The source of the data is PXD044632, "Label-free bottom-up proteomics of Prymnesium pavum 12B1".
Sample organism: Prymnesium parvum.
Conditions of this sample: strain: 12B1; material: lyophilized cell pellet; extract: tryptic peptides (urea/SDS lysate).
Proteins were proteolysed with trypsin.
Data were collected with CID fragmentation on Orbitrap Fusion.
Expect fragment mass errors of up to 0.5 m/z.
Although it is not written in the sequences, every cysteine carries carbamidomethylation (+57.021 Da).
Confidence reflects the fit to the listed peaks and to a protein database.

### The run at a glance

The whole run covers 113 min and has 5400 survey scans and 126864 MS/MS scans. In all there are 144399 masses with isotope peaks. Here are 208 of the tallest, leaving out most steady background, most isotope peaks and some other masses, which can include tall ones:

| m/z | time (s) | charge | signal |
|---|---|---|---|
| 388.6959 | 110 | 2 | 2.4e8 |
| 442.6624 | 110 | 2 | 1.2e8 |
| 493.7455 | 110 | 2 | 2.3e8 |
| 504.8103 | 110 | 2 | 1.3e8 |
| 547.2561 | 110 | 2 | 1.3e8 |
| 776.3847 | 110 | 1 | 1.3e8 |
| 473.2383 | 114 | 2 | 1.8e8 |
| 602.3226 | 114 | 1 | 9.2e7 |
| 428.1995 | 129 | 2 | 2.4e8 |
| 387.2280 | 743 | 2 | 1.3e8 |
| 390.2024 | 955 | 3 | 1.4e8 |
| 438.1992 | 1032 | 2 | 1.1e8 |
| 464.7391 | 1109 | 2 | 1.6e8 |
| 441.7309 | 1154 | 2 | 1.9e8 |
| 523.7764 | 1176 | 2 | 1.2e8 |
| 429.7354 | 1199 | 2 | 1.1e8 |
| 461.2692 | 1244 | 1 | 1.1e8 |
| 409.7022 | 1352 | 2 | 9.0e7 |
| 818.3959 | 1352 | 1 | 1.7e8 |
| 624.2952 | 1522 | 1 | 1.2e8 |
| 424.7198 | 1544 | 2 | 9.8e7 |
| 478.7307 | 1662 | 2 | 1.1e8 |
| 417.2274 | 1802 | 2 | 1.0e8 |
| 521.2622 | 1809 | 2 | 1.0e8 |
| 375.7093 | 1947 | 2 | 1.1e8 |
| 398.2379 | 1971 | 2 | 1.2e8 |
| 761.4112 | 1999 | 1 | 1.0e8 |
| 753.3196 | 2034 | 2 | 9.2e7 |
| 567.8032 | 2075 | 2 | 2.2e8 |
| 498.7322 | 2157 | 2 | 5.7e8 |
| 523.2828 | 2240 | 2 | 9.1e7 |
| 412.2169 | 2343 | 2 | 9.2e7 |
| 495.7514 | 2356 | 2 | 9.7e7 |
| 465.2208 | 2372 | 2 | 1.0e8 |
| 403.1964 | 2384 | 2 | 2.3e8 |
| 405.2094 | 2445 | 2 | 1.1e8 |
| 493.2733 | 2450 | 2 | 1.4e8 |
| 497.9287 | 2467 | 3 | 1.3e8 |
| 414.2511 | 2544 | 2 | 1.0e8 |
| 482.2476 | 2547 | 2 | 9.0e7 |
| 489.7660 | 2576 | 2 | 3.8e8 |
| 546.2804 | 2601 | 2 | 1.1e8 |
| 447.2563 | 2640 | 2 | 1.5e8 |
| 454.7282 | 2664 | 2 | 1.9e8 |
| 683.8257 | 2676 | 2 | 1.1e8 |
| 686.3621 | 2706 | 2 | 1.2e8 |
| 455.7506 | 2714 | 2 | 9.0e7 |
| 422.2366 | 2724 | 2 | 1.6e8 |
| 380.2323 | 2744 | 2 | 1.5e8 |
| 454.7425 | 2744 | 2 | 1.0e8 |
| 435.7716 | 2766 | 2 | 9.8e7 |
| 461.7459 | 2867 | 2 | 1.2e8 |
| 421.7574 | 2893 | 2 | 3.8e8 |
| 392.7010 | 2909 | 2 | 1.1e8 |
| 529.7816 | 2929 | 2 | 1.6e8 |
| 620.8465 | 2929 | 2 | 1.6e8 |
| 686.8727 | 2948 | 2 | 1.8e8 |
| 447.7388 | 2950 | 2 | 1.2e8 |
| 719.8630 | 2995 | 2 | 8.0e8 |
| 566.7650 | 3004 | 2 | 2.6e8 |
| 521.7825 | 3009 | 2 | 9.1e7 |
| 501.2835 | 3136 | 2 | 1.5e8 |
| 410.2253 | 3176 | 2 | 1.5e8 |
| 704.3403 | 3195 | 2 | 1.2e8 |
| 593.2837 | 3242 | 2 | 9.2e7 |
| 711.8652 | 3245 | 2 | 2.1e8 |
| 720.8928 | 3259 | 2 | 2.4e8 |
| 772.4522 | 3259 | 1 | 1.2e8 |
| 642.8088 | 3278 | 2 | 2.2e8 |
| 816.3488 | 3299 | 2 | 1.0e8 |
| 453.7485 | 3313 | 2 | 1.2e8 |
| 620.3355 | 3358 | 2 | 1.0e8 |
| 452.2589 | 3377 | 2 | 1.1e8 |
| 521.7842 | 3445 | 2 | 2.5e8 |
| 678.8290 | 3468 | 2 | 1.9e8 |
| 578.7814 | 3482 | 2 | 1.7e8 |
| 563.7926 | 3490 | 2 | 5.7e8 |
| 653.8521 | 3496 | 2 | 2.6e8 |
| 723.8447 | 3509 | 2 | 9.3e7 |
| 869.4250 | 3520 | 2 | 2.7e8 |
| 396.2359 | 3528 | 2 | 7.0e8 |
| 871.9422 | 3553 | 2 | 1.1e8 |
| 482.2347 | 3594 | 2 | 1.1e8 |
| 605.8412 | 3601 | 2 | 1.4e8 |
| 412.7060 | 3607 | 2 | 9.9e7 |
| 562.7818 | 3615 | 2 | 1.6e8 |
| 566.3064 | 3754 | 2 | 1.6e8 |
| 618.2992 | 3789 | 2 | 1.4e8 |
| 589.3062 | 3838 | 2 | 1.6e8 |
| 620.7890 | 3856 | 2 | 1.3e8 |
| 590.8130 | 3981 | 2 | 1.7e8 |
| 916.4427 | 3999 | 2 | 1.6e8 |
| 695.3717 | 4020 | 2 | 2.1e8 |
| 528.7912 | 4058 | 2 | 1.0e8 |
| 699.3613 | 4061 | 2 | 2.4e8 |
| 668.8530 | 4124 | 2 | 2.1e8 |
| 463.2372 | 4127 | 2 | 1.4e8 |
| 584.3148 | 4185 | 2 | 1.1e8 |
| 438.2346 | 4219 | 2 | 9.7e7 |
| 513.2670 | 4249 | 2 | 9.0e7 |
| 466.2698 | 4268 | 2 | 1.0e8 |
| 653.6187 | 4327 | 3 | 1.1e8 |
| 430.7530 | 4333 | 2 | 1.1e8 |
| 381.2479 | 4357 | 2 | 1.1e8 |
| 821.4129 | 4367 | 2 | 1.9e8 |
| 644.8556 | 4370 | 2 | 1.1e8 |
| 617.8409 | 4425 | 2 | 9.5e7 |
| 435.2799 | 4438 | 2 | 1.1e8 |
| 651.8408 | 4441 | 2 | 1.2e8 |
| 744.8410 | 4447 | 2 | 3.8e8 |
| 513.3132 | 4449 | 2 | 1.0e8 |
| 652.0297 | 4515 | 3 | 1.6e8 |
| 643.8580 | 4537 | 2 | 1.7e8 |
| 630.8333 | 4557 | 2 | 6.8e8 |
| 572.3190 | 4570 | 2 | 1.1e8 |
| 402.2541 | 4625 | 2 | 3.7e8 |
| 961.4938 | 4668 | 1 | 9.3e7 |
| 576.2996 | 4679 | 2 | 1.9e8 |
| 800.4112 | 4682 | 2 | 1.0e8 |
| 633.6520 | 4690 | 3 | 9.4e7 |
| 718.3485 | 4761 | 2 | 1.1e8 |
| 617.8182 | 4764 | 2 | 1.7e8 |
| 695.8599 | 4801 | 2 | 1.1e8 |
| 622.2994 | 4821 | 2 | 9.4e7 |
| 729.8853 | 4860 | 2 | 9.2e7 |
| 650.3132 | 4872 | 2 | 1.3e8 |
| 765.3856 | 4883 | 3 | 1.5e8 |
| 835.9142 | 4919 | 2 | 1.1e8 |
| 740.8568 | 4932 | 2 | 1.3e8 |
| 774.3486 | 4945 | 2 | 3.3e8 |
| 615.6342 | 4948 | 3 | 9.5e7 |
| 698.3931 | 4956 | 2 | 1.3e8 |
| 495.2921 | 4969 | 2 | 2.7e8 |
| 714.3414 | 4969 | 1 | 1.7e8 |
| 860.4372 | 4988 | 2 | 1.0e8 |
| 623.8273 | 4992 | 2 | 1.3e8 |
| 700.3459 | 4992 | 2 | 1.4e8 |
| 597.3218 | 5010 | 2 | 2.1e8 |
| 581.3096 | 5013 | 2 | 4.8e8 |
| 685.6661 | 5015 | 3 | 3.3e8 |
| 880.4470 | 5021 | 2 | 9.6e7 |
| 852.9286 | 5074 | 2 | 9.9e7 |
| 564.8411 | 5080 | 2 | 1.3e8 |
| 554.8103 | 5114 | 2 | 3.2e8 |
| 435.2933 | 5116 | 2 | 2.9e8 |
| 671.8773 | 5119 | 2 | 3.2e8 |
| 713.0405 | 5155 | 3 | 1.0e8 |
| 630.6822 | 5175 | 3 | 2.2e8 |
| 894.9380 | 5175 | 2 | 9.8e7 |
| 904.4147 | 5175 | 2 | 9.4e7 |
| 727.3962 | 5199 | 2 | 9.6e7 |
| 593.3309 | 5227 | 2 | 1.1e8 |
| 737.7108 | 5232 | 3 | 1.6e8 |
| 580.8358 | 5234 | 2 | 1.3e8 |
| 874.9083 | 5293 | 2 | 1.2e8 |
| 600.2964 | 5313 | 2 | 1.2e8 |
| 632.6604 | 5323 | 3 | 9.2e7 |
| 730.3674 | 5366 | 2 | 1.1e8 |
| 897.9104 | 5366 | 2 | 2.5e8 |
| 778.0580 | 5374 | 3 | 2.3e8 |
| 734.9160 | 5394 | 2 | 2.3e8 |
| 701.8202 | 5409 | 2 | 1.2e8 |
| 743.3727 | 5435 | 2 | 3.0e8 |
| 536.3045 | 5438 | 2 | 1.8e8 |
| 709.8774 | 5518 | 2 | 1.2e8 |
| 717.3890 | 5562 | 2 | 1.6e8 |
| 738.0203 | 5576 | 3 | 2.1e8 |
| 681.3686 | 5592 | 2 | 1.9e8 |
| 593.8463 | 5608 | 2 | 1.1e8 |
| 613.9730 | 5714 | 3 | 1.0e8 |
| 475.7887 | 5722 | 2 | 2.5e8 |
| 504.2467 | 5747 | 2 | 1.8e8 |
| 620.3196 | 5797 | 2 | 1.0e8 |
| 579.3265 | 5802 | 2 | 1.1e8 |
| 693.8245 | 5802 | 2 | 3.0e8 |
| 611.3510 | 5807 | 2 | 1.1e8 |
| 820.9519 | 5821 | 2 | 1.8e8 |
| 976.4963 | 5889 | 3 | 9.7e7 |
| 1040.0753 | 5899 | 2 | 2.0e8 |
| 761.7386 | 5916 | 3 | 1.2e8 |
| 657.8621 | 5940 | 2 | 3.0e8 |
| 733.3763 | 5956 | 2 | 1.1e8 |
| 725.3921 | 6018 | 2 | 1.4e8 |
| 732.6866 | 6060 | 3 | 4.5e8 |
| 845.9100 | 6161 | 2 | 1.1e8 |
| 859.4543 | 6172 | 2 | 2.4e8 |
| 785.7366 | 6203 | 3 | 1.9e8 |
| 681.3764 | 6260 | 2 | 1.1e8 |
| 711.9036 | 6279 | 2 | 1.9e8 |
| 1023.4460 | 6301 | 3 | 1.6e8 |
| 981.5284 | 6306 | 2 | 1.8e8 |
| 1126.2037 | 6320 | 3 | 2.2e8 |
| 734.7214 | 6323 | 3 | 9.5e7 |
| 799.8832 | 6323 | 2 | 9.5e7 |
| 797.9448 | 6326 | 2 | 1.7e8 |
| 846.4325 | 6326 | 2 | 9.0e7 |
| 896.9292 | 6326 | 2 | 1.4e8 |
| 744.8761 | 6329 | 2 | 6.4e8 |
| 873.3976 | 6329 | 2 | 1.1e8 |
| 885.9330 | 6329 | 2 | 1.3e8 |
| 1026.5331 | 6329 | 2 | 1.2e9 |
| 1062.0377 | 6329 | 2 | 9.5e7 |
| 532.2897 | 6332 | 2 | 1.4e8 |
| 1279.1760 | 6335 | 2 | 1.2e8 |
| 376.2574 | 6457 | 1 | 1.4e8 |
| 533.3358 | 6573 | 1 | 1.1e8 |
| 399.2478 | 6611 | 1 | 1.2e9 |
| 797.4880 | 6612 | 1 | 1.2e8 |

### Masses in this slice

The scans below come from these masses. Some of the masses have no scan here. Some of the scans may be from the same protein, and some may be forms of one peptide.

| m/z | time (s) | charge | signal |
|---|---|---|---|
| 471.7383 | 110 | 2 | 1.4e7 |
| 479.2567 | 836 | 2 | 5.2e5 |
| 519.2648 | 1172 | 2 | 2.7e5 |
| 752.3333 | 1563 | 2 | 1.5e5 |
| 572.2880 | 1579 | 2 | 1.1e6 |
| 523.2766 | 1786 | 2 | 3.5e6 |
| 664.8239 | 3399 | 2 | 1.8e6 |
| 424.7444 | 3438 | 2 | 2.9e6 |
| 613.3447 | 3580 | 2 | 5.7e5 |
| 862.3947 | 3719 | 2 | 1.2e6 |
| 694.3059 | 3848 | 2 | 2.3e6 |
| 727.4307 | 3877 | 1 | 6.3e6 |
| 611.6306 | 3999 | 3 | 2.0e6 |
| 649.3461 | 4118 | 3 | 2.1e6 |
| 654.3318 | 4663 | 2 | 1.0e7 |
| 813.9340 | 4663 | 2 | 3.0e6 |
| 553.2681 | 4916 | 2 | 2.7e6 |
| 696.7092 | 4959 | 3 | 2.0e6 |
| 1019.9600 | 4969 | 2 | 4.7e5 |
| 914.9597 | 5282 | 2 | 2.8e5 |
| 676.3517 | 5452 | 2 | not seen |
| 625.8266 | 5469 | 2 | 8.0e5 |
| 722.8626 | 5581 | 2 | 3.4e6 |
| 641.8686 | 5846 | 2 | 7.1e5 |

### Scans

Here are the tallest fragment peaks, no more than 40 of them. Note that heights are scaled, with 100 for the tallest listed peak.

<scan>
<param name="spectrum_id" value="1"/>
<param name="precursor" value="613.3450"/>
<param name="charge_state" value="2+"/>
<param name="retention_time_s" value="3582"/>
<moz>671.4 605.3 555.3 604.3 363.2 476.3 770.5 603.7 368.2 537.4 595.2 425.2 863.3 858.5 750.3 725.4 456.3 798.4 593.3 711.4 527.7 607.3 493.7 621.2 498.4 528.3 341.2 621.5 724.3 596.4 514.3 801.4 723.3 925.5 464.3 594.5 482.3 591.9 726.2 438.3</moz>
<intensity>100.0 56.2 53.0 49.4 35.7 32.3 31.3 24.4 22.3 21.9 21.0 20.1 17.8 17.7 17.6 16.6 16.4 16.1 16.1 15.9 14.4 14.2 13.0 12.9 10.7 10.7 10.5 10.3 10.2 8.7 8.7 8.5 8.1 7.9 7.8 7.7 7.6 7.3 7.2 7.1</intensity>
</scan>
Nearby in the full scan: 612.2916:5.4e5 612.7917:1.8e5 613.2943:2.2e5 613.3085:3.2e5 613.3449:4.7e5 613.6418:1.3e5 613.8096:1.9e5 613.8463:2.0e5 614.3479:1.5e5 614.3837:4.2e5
Interpretation: LAASLVPAEAQR - 0.90
Source protein: Uncharacterized protein (AB1Y20_016466, A0AB34IFB8)
Labelled peaks: 438.3 b5-H2O, 456.3 b5, 537.4 b6-H2O, 555.3 b6, 604.3 parent-H2O^2+, 605.3 parent-NH3^2+, 671.4 y6, 723.3 b8, 770.5 y7

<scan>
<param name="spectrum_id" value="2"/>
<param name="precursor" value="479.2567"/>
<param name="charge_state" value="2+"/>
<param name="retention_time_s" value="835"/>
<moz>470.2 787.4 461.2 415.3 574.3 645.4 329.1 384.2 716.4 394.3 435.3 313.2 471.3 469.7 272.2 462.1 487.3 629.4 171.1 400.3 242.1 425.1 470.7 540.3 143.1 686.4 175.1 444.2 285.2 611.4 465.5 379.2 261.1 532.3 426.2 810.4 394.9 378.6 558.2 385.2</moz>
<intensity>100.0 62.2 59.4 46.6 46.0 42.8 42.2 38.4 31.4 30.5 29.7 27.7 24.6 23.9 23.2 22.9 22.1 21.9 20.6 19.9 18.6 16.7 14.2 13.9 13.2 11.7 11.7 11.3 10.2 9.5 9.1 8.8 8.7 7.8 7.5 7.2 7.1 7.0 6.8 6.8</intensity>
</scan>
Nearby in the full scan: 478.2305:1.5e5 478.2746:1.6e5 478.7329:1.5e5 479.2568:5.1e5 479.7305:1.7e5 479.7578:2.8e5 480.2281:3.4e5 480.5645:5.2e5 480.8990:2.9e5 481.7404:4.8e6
Interpretation: AVAAASSAGPR - 0.99
Source protein: RING-type E3 ubiquitin transferase (AB1Y20_020644, A0AB34JZZ4)
Labelled peaks: 143.1 a2, 171.1 b2, 175.1 y1, 242.1 b3, 272.2 y2, 285.2 a4, 313.2 b4, 329.1 y3, 384.2 b5, 385.2 b5 M+1, 394.3 y9^2+, 400.3 y4, 444.2 y10^2+, 470.2 parent-H2O^2+, 487.3 y5, 540.3 b7-H2O, 558.2 b7, 574.3 y6, 611.4 b8-H2O, 629.4 b8, 645.4 y7, 686.4 b9, 716.4 y8, 787.4 y9

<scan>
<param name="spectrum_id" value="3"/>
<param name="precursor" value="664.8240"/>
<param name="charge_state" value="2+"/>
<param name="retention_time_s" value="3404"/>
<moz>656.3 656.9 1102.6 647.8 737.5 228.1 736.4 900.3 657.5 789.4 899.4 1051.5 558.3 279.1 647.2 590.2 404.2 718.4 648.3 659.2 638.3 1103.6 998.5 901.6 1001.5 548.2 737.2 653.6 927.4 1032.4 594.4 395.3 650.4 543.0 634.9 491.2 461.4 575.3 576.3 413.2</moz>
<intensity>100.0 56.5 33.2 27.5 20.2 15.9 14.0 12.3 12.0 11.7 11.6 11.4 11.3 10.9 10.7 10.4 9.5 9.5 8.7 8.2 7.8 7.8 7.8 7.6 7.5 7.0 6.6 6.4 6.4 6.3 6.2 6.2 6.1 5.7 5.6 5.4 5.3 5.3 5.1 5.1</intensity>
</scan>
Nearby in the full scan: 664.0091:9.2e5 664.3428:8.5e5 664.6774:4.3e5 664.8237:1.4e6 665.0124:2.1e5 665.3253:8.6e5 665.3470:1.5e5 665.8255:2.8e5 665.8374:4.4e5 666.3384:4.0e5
Interpretation: LNTTYSTSWQK - 0.99
Source protein: Glutathione-disulfide reductase (AB1Y20_002319, A0AB34JAR2)
Labelled peaks: 228.1 b2, 413.2 b4-NH3, 461.4 y3, 548.2 y4, 575.3 b5-H2O, 718.4 y6-H2O, 736.4 y6, 737.2 y6 M+1, 899.4 y7

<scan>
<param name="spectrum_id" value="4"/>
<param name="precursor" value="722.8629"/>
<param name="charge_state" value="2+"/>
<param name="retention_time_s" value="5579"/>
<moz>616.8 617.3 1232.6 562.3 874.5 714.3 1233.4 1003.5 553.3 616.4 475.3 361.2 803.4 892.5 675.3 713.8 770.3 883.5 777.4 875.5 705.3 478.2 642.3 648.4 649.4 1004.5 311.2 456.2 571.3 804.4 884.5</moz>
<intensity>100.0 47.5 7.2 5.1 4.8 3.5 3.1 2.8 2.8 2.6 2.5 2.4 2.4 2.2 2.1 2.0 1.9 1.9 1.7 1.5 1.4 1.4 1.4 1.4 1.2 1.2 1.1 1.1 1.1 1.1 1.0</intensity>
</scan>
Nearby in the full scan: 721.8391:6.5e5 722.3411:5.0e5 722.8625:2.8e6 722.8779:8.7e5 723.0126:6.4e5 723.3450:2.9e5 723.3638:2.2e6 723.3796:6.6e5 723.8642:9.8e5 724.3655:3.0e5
Interpretation: VIPGWDEGIATMR - 0.90
Source protein: peptidylprolyl isomerase (AB1Y20_012516, A0AB34IKX2)
Labelled peaks: 478.2 y4, 553.3 b5, 616.8 y11^2+, 713.8 parent-H2O^2+, 874.5 y8-H2O, 892.5 y8, 1232.6 y11, 1233.4 y11 M+1

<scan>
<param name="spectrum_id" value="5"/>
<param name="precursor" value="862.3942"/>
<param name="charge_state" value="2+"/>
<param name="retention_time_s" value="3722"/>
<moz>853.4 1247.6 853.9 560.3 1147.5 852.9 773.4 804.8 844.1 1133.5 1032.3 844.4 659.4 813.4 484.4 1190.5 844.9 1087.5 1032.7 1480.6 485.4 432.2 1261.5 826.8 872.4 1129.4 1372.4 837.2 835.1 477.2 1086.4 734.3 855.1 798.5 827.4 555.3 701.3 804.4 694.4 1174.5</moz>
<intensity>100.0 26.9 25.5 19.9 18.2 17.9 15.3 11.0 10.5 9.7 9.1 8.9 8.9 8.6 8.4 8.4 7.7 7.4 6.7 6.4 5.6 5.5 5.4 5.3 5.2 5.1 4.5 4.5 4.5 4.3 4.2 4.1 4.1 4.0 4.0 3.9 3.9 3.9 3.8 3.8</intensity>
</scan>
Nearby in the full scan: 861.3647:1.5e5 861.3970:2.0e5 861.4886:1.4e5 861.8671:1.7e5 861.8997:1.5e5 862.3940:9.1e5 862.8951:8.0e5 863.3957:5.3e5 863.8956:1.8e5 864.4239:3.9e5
Interpretation: QGAGYGGTCVNVGCVPK - 0.99
Source protein: Glutathione-disulfide reductase (AB1Y20_002319, A0AB34JAR2)
Labelled peaks: 477.2 b5, 560.3 y5, 659.4 y6, 734.3 y14^2+, 773.4 y7, 798.5 y16^2+, 853.4 parent-H2O^2+, 872.4 y8, 1133.5 y10, 1147.5 b12-NH3, 1190.5 y11, 1247.6 y12, 1480.6 b15

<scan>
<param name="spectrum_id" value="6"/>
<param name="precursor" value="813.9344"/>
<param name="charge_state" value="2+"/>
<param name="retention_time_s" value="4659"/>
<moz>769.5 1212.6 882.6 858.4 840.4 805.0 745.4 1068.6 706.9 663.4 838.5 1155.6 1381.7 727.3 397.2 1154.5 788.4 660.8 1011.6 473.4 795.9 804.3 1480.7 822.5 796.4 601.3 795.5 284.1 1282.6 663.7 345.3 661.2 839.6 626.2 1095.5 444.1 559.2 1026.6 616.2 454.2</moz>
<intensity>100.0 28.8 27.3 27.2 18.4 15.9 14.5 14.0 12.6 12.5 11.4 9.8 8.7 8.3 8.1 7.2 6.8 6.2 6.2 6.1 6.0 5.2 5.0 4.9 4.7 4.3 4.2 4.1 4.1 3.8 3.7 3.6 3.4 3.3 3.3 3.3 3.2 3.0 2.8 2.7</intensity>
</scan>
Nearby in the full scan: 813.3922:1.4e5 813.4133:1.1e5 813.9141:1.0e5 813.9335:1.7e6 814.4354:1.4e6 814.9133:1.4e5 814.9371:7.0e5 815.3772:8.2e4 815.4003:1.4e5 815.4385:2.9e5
Interpretation: DVSIGSGELPAQGAVVK - 0.99
Source protein: peptidylprolyl isomerase (AB1Y20_012516, A0AB34IKX2)
Labelled peaks: 284.1 b3-H2O, 345.3 y3, 397.2 b4-H2O, 444.1 a5, 454.2 b5-H2O, 473.4 y5, 559.2 b6, 601.3 y6, 616.2 b7, 663.4 y14^2+, 706.9 y15^2+, 727.3 b8-H2O, 745.4 b8, 769.5 y8, 805.0 parent-H2O^2+, 840.4 b9-H2O, 858.4 b9, 882.6 y9, 1011.6 y10, 1026.6 b11, 1068.6 y11, 1154.5 b12, 1155.6 y12, 1212.6 y13, 1282.6 b14, 1381.7 b15, 1480.7 b16

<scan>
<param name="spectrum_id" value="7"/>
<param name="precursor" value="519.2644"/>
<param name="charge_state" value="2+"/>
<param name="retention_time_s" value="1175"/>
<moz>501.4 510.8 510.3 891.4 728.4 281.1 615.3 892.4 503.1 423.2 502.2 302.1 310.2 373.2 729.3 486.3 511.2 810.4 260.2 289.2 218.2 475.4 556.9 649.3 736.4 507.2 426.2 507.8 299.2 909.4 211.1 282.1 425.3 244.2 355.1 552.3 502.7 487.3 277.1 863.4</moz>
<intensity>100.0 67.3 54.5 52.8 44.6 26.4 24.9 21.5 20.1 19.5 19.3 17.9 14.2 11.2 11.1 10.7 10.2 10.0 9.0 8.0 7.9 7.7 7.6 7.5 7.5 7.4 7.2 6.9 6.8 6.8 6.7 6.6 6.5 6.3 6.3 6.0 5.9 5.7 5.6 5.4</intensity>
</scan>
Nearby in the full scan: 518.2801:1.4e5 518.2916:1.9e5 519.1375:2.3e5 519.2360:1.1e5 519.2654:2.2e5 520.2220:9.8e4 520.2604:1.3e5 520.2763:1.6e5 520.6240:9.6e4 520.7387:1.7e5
Interpretation: AREEELYK - 0.99
Source protein: Uncharacterized protein (AB1Y20_001553, A0AB34KC04)
Labelled peaks: 211.1 b2-NH3, 310.2 y2, 423.2 y3, 486.3 b4, 510.3 parent-H2O^2+, 552.3 y4, 615.3 b5, 728.4 b6, 729.3 b6 M+1, 810.4 y6, 863.4 a7, 891.4 b7, 892.4 b7 M+1

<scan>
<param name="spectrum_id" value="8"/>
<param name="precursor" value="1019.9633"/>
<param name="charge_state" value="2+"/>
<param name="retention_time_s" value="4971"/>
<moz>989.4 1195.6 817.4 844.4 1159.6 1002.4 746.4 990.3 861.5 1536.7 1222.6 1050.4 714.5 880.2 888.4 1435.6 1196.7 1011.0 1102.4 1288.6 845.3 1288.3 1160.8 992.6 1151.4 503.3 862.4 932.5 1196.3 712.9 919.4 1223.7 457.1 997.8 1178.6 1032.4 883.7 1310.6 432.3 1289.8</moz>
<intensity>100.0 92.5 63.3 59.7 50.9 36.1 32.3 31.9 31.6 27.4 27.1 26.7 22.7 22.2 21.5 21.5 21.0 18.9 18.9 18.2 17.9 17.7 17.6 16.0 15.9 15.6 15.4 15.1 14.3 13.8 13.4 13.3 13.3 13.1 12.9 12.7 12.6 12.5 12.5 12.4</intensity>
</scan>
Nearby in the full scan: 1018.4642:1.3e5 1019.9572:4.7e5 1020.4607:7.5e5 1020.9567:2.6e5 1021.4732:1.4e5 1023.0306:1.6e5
Interpretation: DGAAAAANSDPPLAPEEWEK - 0.90; else AMAGGDTFEGLGADSNLQER - 0.05
More than one sequence is compatible with the scan.
Source protein: GB1/RHD3-type G domain-containing protein (AB1Y20_023091, A0AB34JFR9)
Labelled peaks (first sequence): 457.1 b6, 817.4 y6, 844.4 b10, 845.3 b10 M+1, 888.4 y7, 1011.0 parent-H2O^2+, 1151.4 b13, 1178.6 y10-NH3, 1195.6 y10, 1222.6 b14, 1223.7 b14 M+1, 1310.6 y11

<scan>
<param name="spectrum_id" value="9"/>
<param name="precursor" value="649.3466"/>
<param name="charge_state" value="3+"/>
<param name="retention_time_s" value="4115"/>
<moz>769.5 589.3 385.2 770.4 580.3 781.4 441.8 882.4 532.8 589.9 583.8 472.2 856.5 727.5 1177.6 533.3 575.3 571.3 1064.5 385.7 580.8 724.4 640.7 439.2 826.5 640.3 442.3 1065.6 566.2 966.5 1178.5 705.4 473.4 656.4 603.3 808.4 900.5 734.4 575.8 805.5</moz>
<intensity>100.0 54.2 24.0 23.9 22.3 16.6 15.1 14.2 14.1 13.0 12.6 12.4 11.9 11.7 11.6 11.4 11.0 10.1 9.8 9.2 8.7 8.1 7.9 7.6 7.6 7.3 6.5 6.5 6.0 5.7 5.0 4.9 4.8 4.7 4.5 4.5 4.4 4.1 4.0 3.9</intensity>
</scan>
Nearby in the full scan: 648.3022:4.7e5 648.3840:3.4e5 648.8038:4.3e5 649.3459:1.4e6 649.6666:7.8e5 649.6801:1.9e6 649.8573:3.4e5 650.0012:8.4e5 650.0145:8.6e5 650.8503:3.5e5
Against scan 6, this peptide measures about 319.16 Da heavier. Shared peaks include that scan's y8 and y9. Moved by the same mass: that scan's b8 to 1064.5 (b10 here), b9 to 1177.6 (b11 here).
Interpretation: YRDVSIGSGELPAQGAVVK - 0.90
Source protein: peptidylprolyl isomerase (AB1Y20_012516, A0AB34IKX2)
Labelled peaks: 385.2 y8^2+, 441.8 y9^2+, 532.8 b10^2+, 580.3 b11-H2O^2+, 589.3 b11^2+, 603.3 b5-H2O, 734.4 b6, 769.5 y8, 770.4 y8 M+1, 882.4 y9, 900.5 b18^2+, 1064.5 b10, 1065.6 b10 M+1, 1177.6 b11, 1178.5 b11 M+1

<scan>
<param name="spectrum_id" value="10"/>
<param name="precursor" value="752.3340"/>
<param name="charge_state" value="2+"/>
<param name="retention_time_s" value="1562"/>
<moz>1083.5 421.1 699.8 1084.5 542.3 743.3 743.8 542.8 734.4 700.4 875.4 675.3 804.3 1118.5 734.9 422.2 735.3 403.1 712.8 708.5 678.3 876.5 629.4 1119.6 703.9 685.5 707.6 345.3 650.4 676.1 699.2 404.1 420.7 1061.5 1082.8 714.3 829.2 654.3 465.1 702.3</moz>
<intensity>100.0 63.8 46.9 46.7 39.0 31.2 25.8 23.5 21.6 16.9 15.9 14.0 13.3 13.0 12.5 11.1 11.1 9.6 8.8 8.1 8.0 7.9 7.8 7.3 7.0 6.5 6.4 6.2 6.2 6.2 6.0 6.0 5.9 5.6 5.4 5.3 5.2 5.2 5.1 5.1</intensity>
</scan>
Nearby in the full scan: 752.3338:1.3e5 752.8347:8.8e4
Interpretation: QGEAGGEAESDGAAVR - 0.90
Source protein: GRIP domain-containing protein (AB1Y20_006120, A0AB34J3P2)
Labelled peaks: 345.3 y3, 403.1 y8^2+, 629.4 b7, 675.3 y7, 676.1 y7 M+1, 700.4 b8, 743.3 parent-H2O^2+, 804.3 y8, 829.2 b9, 875.4 y9, 876.5 y9 M+1, 1061.5 y11, 1118.5 y12, 1119.6 y12 M+1

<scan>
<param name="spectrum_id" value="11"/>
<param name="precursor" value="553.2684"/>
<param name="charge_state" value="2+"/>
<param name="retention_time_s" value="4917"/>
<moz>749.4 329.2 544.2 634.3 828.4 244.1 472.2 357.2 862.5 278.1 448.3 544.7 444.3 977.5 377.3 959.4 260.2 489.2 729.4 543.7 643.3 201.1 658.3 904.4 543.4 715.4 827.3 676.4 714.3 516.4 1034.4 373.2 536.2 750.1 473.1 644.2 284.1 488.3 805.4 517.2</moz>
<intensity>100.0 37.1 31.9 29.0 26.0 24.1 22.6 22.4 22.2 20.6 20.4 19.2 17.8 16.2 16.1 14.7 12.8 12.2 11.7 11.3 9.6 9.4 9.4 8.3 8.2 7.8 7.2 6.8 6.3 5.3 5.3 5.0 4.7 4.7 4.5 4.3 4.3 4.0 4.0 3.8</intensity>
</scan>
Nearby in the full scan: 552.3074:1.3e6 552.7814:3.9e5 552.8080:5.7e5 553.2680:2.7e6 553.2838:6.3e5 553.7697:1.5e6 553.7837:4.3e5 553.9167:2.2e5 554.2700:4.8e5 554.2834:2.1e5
Interpretation: AGDIDWAVMK - 0.99
Source protein: Glutathione-disulfide reductase (AB1Y20_002319, A0AB34JAR2)
Labelled peaks: 244.1 b3, 260.2 y2-H2O, 278.1 y2, 329.2 a4, 357.2 b4, 377.3 y3, 448.3 y4, 472.2 b5, 473.1 b5 M+1, 489.2 y8^2+, 544.2 parent-H2O^2+, 634.3 y5, 658.3 b6, 729.4 b7, 749.4 y6, 828.4 b8, 862.5 y7, 959.4 b9, 977.5 y8, 1034.4 y9

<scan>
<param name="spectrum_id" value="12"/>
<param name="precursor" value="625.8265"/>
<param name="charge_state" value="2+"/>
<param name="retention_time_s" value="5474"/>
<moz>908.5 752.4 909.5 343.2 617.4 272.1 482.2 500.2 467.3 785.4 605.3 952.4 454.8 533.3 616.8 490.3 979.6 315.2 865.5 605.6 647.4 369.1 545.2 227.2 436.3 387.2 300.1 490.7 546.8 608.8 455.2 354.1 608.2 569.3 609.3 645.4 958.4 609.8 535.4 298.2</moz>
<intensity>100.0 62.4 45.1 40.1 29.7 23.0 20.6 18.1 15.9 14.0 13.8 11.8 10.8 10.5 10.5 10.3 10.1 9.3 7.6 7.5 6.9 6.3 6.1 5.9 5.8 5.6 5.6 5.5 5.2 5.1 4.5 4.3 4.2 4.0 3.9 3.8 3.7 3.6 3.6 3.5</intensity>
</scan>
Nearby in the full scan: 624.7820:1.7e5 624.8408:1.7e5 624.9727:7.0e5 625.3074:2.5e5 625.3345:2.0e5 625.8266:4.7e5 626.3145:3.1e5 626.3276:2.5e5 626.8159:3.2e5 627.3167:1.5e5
Interpretation: TGLAPEFVNFR - 0.99
Source protein: alpha-1,2-Mannosidase (AB1Y20_010206, A0AB34K6S1)
Labelled peaks: 272.1 b3, 315.2 a4, 343.2 b4, 436.3 y3, 454.8 y7^2+, 490.3 y8^2+, 535.4 y4, 546.8 y9^2+, 569.3 b6, 616.8 parent-H2O^2+, 908.5 y7, 909.5 y7 M+1, 979.6 y8

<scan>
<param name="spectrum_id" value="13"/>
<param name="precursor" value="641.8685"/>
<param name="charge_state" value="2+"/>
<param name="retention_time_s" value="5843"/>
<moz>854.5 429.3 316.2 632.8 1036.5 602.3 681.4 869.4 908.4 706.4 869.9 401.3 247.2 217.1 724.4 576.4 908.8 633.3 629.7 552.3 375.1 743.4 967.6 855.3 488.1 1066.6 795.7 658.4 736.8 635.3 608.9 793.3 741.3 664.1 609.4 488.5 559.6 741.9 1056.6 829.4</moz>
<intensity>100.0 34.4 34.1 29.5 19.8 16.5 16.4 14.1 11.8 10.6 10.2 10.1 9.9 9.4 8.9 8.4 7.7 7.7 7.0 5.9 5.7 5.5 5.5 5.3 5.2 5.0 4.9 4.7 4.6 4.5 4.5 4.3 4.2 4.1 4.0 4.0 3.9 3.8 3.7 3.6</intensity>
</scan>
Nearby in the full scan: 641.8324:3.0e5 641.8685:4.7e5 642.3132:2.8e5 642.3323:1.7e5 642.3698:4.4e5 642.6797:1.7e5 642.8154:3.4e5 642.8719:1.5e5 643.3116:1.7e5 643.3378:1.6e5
Interpretation: SEVIPVVGDVLR - 0.90
Source protein: GB1/RHD3-type G domain-containing protein (AB1Y20_023091, A0AB34JFR9)
Labelled peaks: 217.1 b2, 316.2 b3, 401.3 a4, 429.3 b4, 632.8 parent-H2O^2+, 658.4 y6, 706.4 b7-H2O, 724.4 b7, 854.5 y8, 1066.6 y10

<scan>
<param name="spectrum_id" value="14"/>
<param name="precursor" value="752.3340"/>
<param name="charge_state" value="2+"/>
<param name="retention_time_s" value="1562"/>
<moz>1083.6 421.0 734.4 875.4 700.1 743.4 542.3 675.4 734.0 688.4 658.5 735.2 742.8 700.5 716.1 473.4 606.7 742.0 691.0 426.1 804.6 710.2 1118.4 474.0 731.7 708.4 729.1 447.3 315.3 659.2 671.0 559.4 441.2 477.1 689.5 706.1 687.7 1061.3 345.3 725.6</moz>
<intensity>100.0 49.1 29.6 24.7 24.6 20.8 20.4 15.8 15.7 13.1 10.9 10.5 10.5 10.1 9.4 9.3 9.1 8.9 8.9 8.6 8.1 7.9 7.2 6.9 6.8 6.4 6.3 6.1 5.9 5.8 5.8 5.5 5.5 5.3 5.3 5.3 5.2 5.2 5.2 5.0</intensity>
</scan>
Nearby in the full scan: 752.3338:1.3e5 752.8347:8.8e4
The same precursor as scan 10 and at about the same time. Shared peaks include that scan's b8, y3, y7, y8, y9, y11 and y12.
Interpretation: QGEAGGEAESDGAAVR - 0.99
Source protein: GRIP domain-containing protein (AB1Y20_006120, A0AB34J3P2)
Labelled peaks: 315.3 b3, 345.3 y3, 426.1 b5-NH3, 473.4 y5, 658.5 y7-NH3, 675.4 y7, 688.4 y15^2+, 700.5 b8, 743.4 parent-H2O^2+, 804.6 y8, 875.4 y9, 1061.3 y11, 1118.4 y12

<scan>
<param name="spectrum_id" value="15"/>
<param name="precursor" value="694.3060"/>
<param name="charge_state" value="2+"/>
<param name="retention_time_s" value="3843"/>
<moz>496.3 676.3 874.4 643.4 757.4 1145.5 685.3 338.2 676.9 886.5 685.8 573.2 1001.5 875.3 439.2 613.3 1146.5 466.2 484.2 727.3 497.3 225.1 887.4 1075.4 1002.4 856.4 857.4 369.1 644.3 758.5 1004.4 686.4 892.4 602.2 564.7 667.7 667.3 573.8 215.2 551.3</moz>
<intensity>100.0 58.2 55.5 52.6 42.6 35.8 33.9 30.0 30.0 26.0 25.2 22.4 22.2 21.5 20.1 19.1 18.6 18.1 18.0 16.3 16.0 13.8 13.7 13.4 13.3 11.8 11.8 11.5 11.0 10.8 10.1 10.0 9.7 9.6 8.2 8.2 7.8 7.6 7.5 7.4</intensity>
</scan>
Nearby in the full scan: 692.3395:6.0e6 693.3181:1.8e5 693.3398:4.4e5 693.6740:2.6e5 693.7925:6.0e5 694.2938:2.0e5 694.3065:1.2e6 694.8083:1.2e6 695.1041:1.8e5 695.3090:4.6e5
Interpretation: ELGSDENFGTYR - 0.99
Source protein: PSI-J (AB1Y20_001663, A0AB34K9B0)
Labelled peaks: 215.2 a2, 225.1 b2-H2O, 338.2 y2, 369.1 b4-H2O, 439.2 y3, 484.2 b5-H2O, 496.3 y4, 497.3 y4 M+1, 573.2 y10^2+, 613.3 b6-H2O, 643.4 y5, 644.3 y5 M+1, 685.3 parent-H2O^2+, 727.3 b7-H2O, 757.4 y6, 758.5 y6 M+1, 874.4 b8-H2O, 886.5 y7, 887.4 y7 M+1, 892.4 b8, 1001.5 y8, 1002.4 y8 M+1, 1145.5 y10, 1146.5 y10 M+1

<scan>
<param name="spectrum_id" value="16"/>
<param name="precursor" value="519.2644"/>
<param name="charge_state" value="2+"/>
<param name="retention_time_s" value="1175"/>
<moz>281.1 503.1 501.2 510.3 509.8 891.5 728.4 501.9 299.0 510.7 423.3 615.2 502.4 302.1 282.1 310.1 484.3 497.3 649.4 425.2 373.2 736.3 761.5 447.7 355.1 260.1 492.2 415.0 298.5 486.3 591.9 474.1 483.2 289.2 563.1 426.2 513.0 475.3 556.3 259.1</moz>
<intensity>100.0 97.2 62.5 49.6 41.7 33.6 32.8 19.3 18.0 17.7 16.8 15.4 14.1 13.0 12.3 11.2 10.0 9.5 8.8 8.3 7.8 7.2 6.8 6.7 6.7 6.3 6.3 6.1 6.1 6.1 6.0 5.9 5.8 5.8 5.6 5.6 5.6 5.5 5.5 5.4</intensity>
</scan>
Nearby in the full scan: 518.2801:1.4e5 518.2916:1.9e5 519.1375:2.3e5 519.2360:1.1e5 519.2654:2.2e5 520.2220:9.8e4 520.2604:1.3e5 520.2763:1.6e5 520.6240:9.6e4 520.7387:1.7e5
Same precursor as scan 7 and at about the same time. Shared peaks include that scan's b4, b5, b6, b7, y2 and y3.
Interpretation: AREEELYK - 0.95
Source protein: Uncharacterized protein (AB1Y20_001553, A0AB34KC04)
Labelled peaks: 310.1 y2, 423.3 y3, 486.3 b4, 510.3 parent-H2O^2+, 615.2 b5, 728.4 b6, 891.5 b7

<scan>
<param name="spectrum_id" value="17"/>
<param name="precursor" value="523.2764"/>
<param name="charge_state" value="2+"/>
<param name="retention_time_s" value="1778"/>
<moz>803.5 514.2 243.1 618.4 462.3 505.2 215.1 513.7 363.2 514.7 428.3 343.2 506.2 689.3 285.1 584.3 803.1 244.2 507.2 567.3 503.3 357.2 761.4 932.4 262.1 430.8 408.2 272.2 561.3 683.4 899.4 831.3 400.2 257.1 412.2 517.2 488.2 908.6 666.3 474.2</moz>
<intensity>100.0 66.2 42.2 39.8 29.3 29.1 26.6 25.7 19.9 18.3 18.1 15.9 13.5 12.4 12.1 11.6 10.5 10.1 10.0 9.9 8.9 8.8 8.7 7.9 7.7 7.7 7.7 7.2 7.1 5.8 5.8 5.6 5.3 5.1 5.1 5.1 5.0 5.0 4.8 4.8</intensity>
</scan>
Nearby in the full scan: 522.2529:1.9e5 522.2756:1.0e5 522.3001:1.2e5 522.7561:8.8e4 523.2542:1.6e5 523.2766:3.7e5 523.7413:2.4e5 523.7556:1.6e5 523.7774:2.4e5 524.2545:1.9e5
Interpretation: LENAGVVTDK - 0.99
Source protein: Glutathione-disulfide reductase (AB1Y20_002319, A0AB34JAR2)
Labelled peaks: 215.1 a2, 243.1 b2, 262.1 y2, 272.2 y5-H2O^2+, 357.2 b3, 363.2 y3, 400.2 a4, 428.3 b4, 462.3 y4, 514.2 parent-H2O^2+, 561.3 y5, 567.3 b6-NH3, 584.3 b6, 618.4 y6, 666.3 b7-NH3, 683.4 b7, 689.3 y7, 803.5 y8, 899.4 b9, 932.4 y9

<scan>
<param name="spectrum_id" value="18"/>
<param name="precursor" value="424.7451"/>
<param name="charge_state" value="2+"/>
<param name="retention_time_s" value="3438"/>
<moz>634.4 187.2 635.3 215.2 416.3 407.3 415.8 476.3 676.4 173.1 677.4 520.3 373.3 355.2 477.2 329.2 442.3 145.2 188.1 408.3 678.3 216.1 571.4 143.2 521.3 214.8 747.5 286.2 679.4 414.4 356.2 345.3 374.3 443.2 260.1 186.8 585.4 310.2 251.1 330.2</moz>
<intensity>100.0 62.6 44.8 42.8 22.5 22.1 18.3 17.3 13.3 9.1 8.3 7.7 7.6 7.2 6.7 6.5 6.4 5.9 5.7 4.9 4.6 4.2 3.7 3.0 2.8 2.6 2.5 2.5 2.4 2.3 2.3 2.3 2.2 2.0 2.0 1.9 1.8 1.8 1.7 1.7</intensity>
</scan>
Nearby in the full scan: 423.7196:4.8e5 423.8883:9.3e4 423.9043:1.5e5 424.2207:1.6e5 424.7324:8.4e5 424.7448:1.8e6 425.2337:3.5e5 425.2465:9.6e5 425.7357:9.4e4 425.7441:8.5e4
Interpretation: TLNIPYK - 0.99
Source protein: peptidylprolyl isomerase (AB1Y20_012516, A0AB34IKX2)
Labelled peaks: 187.2 a2, 215.2 b2, 310.2 y2, 329.2 b3, 407.3 y3, 408.3 y3 M+1, 414.4 a4, 415.8 parent-H2O^2+, 442.3 b4, 443.2 b4 M+1, 520.3 y4, 634.4 y5, 635.3 y5 M+1, 747.5 y6

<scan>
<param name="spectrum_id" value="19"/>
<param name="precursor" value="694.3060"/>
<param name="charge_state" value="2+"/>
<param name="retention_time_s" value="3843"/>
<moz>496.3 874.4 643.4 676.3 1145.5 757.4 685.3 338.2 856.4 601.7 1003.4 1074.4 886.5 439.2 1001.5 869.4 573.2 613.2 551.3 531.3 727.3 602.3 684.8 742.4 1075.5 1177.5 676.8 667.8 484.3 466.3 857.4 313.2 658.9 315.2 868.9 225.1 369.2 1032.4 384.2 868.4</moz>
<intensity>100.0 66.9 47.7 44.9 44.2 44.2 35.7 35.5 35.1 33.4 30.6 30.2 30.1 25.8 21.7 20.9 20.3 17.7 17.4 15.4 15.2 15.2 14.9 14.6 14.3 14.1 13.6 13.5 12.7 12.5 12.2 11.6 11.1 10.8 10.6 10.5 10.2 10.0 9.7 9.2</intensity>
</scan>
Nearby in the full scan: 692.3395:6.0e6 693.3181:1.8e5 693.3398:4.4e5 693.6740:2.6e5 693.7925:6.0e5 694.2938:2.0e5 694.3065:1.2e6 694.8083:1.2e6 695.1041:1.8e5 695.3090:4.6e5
Same precursor as scan 15 and at about the same time. Shared peaks include that scan's y3, y4, y5, y6, y7, y8, y10 and y10^2+.
Interpretation: ELGSDENFGTYR - 0.99
Source protein: PSI-J (AB1Y20_001663, A0AB34K9B0)
Labelled peaks: 225.1 b2-H2O, 338.2 y2, 369.2 b4-H2O, 439.2 y3, 484.3 b5-H2O, 496.3 y4, 573.2 y10^2+, 613.2 b6-H2O, 643.4 y5, 685.3 parent-H2O^2+, 727.3 b7-H2O, 757.4 y6, 868.4 y7-H2O, 869.4 y7-NH3, 874.4 b8-H2O, 886.5 y7, 1001.5 y8, 1032.4 b10-H2O, 1145.5 y10

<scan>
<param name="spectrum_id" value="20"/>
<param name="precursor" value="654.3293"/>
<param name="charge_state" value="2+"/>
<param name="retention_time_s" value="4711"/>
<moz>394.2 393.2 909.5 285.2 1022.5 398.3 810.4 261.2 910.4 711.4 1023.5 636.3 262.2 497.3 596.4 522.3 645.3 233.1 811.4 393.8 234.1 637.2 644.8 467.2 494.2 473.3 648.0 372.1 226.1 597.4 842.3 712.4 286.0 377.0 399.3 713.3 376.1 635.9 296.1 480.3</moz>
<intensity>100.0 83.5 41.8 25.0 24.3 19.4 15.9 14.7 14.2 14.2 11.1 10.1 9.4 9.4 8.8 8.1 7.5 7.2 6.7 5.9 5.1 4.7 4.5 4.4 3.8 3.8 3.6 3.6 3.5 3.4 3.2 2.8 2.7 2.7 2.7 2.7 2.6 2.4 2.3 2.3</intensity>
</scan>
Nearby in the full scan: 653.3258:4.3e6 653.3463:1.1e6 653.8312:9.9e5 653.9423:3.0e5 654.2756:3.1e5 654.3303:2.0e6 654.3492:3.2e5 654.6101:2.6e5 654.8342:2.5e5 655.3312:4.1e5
Interpretation: NGLIVVDEYER selected as M+1 - 0.75; else N[+0.9840]GLIVVDEYER - 0.15
The 1 Da shift has two readings: isotope or deamidation.
Source protein: Glutathione-disulfide reductase (AB1Y20_002319, A0AB34JAR2)
Labelled peaks (first sequence): 285.2 b3, 398.3 b4, 399.3 b4 M+1, 467.2 y3, 480.3 b5-NH3, 497.3 b5, 596.4 b6 or y4, 644.8 parent-H2O^2+, 711.4 b7 or y5, 810.4 y6, 811.4 y6 M+1, 909.5 y7, 910.4 y7 M+1, 1022.5 y8, 1023.5 y8 M+1

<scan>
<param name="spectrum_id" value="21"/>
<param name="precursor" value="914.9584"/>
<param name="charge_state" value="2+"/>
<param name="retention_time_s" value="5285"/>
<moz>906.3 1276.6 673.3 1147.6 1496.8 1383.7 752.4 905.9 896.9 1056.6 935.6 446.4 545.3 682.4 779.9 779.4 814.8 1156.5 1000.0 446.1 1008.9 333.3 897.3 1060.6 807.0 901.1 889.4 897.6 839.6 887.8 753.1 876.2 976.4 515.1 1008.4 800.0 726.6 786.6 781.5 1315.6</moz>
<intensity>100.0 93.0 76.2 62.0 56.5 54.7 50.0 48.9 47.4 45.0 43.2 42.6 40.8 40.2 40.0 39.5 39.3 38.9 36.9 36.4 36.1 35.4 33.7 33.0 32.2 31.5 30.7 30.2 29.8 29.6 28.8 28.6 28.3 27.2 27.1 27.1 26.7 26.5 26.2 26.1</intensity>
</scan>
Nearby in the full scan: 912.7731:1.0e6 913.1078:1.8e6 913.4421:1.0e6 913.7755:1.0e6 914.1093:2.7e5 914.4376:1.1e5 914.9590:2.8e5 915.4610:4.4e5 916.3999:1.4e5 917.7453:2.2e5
Interpretation: VGDPLAESCQVGAVISAR - 0.90
Source protein: aldehyde dehydrogenase (NAD(+)) (AB1Y20_020851, A0AB34JZD5)
Labelled peaks: 333.3 y3, 446.4 y4, 545.3 y5, 673.3 y7, 682.4 b7, 779.9 y15^2+, 906.3 parent-H2O^2+, 1060.6 y10, 1147.6 y11, 1156.5 b11, 1276.6 y12, 1383.7 b14, 1496.8 b15

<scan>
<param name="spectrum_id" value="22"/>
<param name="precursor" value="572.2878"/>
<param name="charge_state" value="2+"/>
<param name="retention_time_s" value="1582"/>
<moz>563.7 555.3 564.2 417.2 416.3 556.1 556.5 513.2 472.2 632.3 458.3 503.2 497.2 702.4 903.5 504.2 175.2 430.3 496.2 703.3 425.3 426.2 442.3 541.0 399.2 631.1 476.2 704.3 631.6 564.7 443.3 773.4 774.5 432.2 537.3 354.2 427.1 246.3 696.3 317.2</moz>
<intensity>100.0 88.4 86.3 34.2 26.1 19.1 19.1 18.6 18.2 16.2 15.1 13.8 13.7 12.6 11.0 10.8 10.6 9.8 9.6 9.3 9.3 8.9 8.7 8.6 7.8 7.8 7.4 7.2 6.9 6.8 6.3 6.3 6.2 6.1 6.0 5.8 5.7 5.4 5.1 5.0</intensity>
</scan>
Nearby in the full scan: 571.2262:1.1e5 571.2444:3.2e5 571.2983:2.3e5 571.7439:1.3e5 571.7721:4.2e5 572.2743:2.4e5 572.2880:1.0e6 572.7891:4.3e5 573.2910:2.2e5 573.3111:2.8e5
Interpretation: QLEAAQADAAR - 0.99
Source protein: GB1/RHD3-type G domain-containing protein (AB1Y20_023091, A0AB34JFR9)
Labelled peaks: 175.2 y1, 246.3 y2, 317.2 y3, 354.2 b3-NH3, 425.3 b4-NH3, 432.2 y4, 442.3 b4, 496.2 b5-NH3, 503.2 y5, 513.2 b5, 563.7 parent-H2O^2+, 564.2 parent-NH3^2+, 702.4 y7, 773.4 y8

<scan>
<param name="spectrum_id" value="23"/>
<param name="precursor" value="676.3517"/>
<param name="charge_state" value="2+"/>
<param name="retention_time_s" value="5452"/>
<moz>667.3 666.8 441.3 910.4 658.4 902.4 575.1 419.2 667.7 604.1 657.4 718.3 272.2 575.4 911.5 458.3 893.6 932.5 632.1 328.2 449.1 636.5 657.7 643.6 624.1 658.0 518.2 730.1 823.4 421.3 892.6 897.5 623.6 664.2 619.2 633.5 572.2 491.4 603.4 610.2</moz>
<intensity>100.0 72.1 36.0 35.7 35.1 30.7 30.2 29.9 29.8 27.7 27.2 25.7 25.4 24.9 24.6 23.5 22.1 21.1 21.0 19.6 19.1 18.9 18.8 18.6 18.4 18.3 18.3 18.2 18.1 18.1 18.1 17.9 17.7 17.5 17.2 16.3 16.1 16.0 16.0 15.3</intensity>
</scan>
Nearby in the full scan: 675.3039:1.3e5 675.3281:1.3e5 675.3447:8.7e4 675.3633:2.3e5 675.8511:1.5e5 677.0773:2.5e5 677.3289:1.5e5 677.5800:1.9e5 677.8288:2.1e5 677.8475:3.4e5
Interpretation: VDLLSFTGSGAAGR selected as M+1 - 0.80; else another sequence or form - 0.20
Source protein: aldehyde dehydrogenase (NAD(+)) (AB1Y20_020851, A0AB34JZD5), if the peptide is right
Labelled peaks: 328.2 b3, 441.3 b4, 518.2 y6, 575.1 y7, 657.4 b6-H2O, 667.3 parent-H2O^2+, 823.4 y9, 902.4 b9-H2O, 910.4 y10, 911.5 y10 M+1

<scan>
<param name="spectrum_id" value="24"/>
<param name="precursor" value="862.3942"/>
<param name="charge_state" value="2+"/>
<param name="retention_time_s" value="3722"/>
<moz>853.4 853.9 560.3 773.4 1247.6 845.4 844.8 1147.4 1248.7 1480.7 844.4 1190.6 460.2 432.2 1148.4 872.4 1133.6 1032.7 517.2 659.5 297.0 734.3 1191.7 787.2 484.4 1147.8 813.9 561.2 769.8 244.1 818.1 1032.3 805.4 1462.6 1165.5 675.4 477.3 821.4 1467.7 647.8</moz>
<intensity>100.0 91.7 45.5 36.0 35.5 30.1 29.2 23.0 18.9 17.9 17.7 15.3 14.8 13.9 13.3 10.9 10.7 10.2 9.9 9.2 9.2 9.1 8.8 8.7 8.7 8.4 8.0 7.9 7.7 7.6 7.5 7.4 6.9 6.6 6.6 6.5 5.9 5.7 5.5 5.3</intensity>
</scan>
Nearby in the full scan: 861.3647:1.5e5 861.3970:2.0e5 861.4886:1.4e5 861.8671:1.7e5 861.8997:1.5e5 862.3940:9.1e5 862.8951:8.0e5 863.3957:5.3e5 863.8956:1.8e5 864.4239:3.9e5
Same precursor as scan 5 and at about the same time. Recurring here: that scan's y5, y6, y7, y8, y10, y11, y12 and y14^2+.
Interpretation: QGAGYGGTCVNVGCVPK - 0.99
Source protein: Glutathione-disulfide reductase (AB1Y20_002319, A0AB34JAR2)
Labelled peaks: 244.1 y2, 297.0 b4-NH3, 460.2 b5-NH3, 477.3 b5, 517.2 b6-NH3, 560.3 y5, 561.2 y5 M+1, 659.5 y6, 675.4 b8-NH3, 734.3 y14^2+, 769.8 y15^2+, 773.4 y7, 853.4 parent-H2O^2+, 872.4 y8, 1032.7 y9, 1133.6 y10, 1147.4 b12-NH3, 1190.6 y11, 1191.7 y11 M+1, 1247.6 y12, 1248.7 y12 M+1, 1462.6 b15-H2O, 1467.7 y14, 1480.7 b15

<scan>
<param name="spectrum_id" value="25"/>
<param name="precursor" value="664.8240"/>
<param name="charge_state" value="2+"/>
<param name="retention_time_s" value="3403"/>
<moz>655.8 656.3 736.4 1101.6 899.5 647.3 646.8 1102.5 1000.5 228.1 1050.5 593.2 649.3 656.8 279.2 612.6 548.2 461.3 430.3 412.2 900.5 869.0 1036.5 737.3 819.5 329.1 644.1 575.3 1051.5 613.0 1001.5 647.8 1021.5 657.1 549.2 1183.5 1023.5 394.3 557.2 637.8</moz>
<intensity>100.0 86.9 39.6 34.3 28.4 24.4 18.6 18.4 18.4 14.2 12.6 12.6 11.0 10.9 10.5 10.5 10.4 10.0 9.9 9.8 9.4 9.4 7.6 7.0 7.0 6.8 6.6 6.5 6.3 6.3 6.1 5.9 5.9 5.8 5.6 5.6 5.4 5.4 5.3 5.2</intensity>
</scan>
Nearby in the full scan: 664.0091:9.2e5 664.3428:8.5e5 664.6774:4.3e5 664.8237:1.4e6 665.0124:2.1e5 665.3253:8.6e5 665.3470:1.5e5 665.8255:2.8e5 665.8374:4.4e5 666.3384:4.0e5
The same precursor as scan 3 and at about the same time. Recurring here: that scan's b2, y3, y4, y6 and y7.
Interpretation: LNTTYSTSWQK - 0.99
Source protein: Glutathione-disulfide reductase (AB1Y20_002319, A0AB34JAR2)
Labelled peaks: 228.1 b2, 329.1 b3, 412.2 b4-H2O, 430.3 b4, 461.3 y3, 548.2 y4, 575.3 b5-H2O, 593.2 b5, 649.3 y5, 655.8 parent-H2O^2+, 736.4 y6, 737.3 y6 M+1, 899.5 y7, 900.5 y7 M+1, 1000.5 y8, 1001.5 y8 M+1, 1036.5 b9-H2O, 1101.6 y9, 1102.5 y9 M+1

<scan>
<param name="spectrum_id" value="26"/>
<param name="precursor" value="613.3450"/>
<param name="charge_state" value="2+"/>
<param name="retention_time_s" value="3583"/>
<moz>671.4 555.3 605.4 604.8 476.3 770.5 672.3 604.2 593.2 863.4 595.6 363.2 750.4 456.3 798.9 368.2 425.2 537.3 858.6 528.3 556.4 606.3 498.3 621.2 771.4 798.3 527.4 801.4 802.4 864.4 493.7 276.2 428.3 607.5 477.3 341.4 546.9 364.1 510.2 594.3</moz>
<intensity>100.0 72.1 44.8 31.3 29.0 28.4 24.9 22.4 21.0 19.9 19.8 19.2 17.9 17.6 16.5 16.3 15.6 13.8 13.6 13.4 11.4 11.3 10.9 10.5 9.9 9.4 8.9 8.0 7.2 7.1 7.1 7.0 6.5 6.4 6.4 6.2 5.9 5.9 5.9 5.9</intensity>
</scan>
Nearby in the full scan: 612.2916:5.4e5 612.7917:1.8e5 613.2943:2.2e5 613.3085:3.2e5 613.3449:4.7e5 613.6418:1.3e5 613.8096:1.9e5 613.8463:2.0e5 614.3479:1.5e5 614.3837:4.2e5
The same precursor as scan 1 and at about the same time. Recurring here: scan 1's b5, b6, y6 and y7.
Interpretation: LAASLVPAEAQR - 0.90
Source protein: Uncharacterized protein (AB1Y20_016466, A0AB34IFB8)
Labelled peaks: 428.3 a5, 456.3 b5, 537.3 b6-H2O, 555.3 b6, 556.4 b6 M+1, 604.8 parent-H2O^2+, 671.4 y6, 672.3 y6 M+1, 770.5 y7, 771.4 y7 M+1

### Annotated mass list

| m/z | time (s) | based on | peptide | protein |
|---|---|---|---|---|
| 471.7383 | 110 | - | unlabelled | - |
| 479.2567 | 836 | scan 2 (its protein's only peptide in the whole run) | AVAAASSAGPR | RING-type E3 ubiquitin transferase (A0AB34JZZ4) (rests on one peptide) |
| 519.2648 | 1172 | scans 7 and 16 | AREEELYK | Uncharacterized protein (A0AB34KC04) |
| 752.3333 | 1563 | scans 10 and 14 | QGEAGGEAESDGAAVR | GRIP domain-containing protein (A0AB34J3P2) |
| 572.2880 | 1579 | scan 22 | QLEAAQADAAR | GB1/RHD3-type G domain-containing protein (A0AB34JFR9) |
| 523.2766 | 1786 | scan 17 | LENAGVVTDK | Glutathione-disulfide reductase (A0AB34JAR2) |
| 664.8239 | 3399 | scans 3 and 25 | LNTTYSTSWQK | Glutathione-disulfide reductase (A0AB34JAR2) |
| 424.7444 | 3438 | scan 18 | TLNIPYK | peptidylprolyl isomerase (A0AB34IKX2) |
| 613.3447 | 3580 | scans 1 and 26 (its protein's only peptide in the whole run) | LAASLVPAEAQR | Uncharacterized protein (A0AB34IFB8) (rests on one peptide) |
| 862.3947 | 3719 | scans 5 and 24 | QGAGYGGTCVNVGCVPK | Glutathione-disulfide reductase (A0AB34JAR2) |
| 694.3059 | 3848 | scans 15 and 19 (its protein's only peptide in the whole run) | ELGSDENFGTYR | PSI-J (A0AB34K9B0) (rests on one peptide) |
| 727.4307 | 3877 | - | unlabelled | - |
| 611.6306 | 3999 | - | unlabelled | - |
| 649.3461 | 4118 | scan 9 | YRDVSIGSGELPAQGAVVK | peptidylprolyl isomerase (A0AB34IKX2) |
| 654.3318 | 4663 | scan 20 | NGLIVVDEYER selected as M+1 (uncertain) | Glutathione-disulfide reductase (A0AB34JAR2) |
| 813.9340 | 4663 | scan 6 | DVSIGSGELPAQGAVVK | peptidylprolyl isomerase (A0AB34IKX2) |
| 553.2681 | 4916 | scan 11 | AGDIDWAVMK | Glutathione-disulfide reductase (A0AB34JAR2) |
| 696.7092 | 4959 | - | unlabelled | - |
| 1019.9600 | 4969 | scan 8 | DGAAAAANSDPPLAPEEWEK | GB1/RHD3-type G domain-containing protein (A0AB34JFR9) |
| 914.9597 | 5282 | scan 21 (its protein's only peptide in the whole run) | VGDPLAESCQVGAVISAR | aldehyde dehydrogenase (NAD(+)) (A0AB34JZD5) (rests on one peptide) |
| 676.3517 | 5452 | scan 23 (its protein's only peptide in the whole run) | VDLLSFTGSGAAGR selected as M+1 (uncertain) | aldehyde dehydrogenase (NAD(+)) (A0AB34JZD5), if the peptide is right (rests on one peptide) |
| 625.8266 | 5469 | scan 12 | TGLAPEFVNFR | alpha-1,2-Mannosidase (A0AB34K6S1) |
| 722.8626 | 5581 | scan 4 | VIPGWDEGIATMR | peptidylprolyl isomerase (A0AB34IKX2) |
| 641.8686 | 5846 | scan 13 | SEVIPVVGDVLR | GB1/RHD3-type G domain-containing protein (A0AB34JFR9) |

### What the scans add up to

- Scans 3, 5, 11, 17, 20, 24 and 25: 5 peptides of Glutathione-disulfide reductase (AB1Y20_002319, A0AB34JAR2). These scans cover residues 46-62, 93-102, 112-122 and 299-319 of its 531 residues.
- Scans 4, 6, 9 and 18: 4 peptides of peptidylprolyl isomerase (AB1Y20_012516, A0AB34IKX2). These scans cover residues 53-71, 103-115 and 121-127 of its 198 residues.
- Scans 8, 13 and 22: 3 peptides of GB1/RHD3-type G domain-containing protein (AB1Y20_023091, A0AB34JFR9). These scans cover residues 401-420, 530-541 and 564-574 of its 667 residues.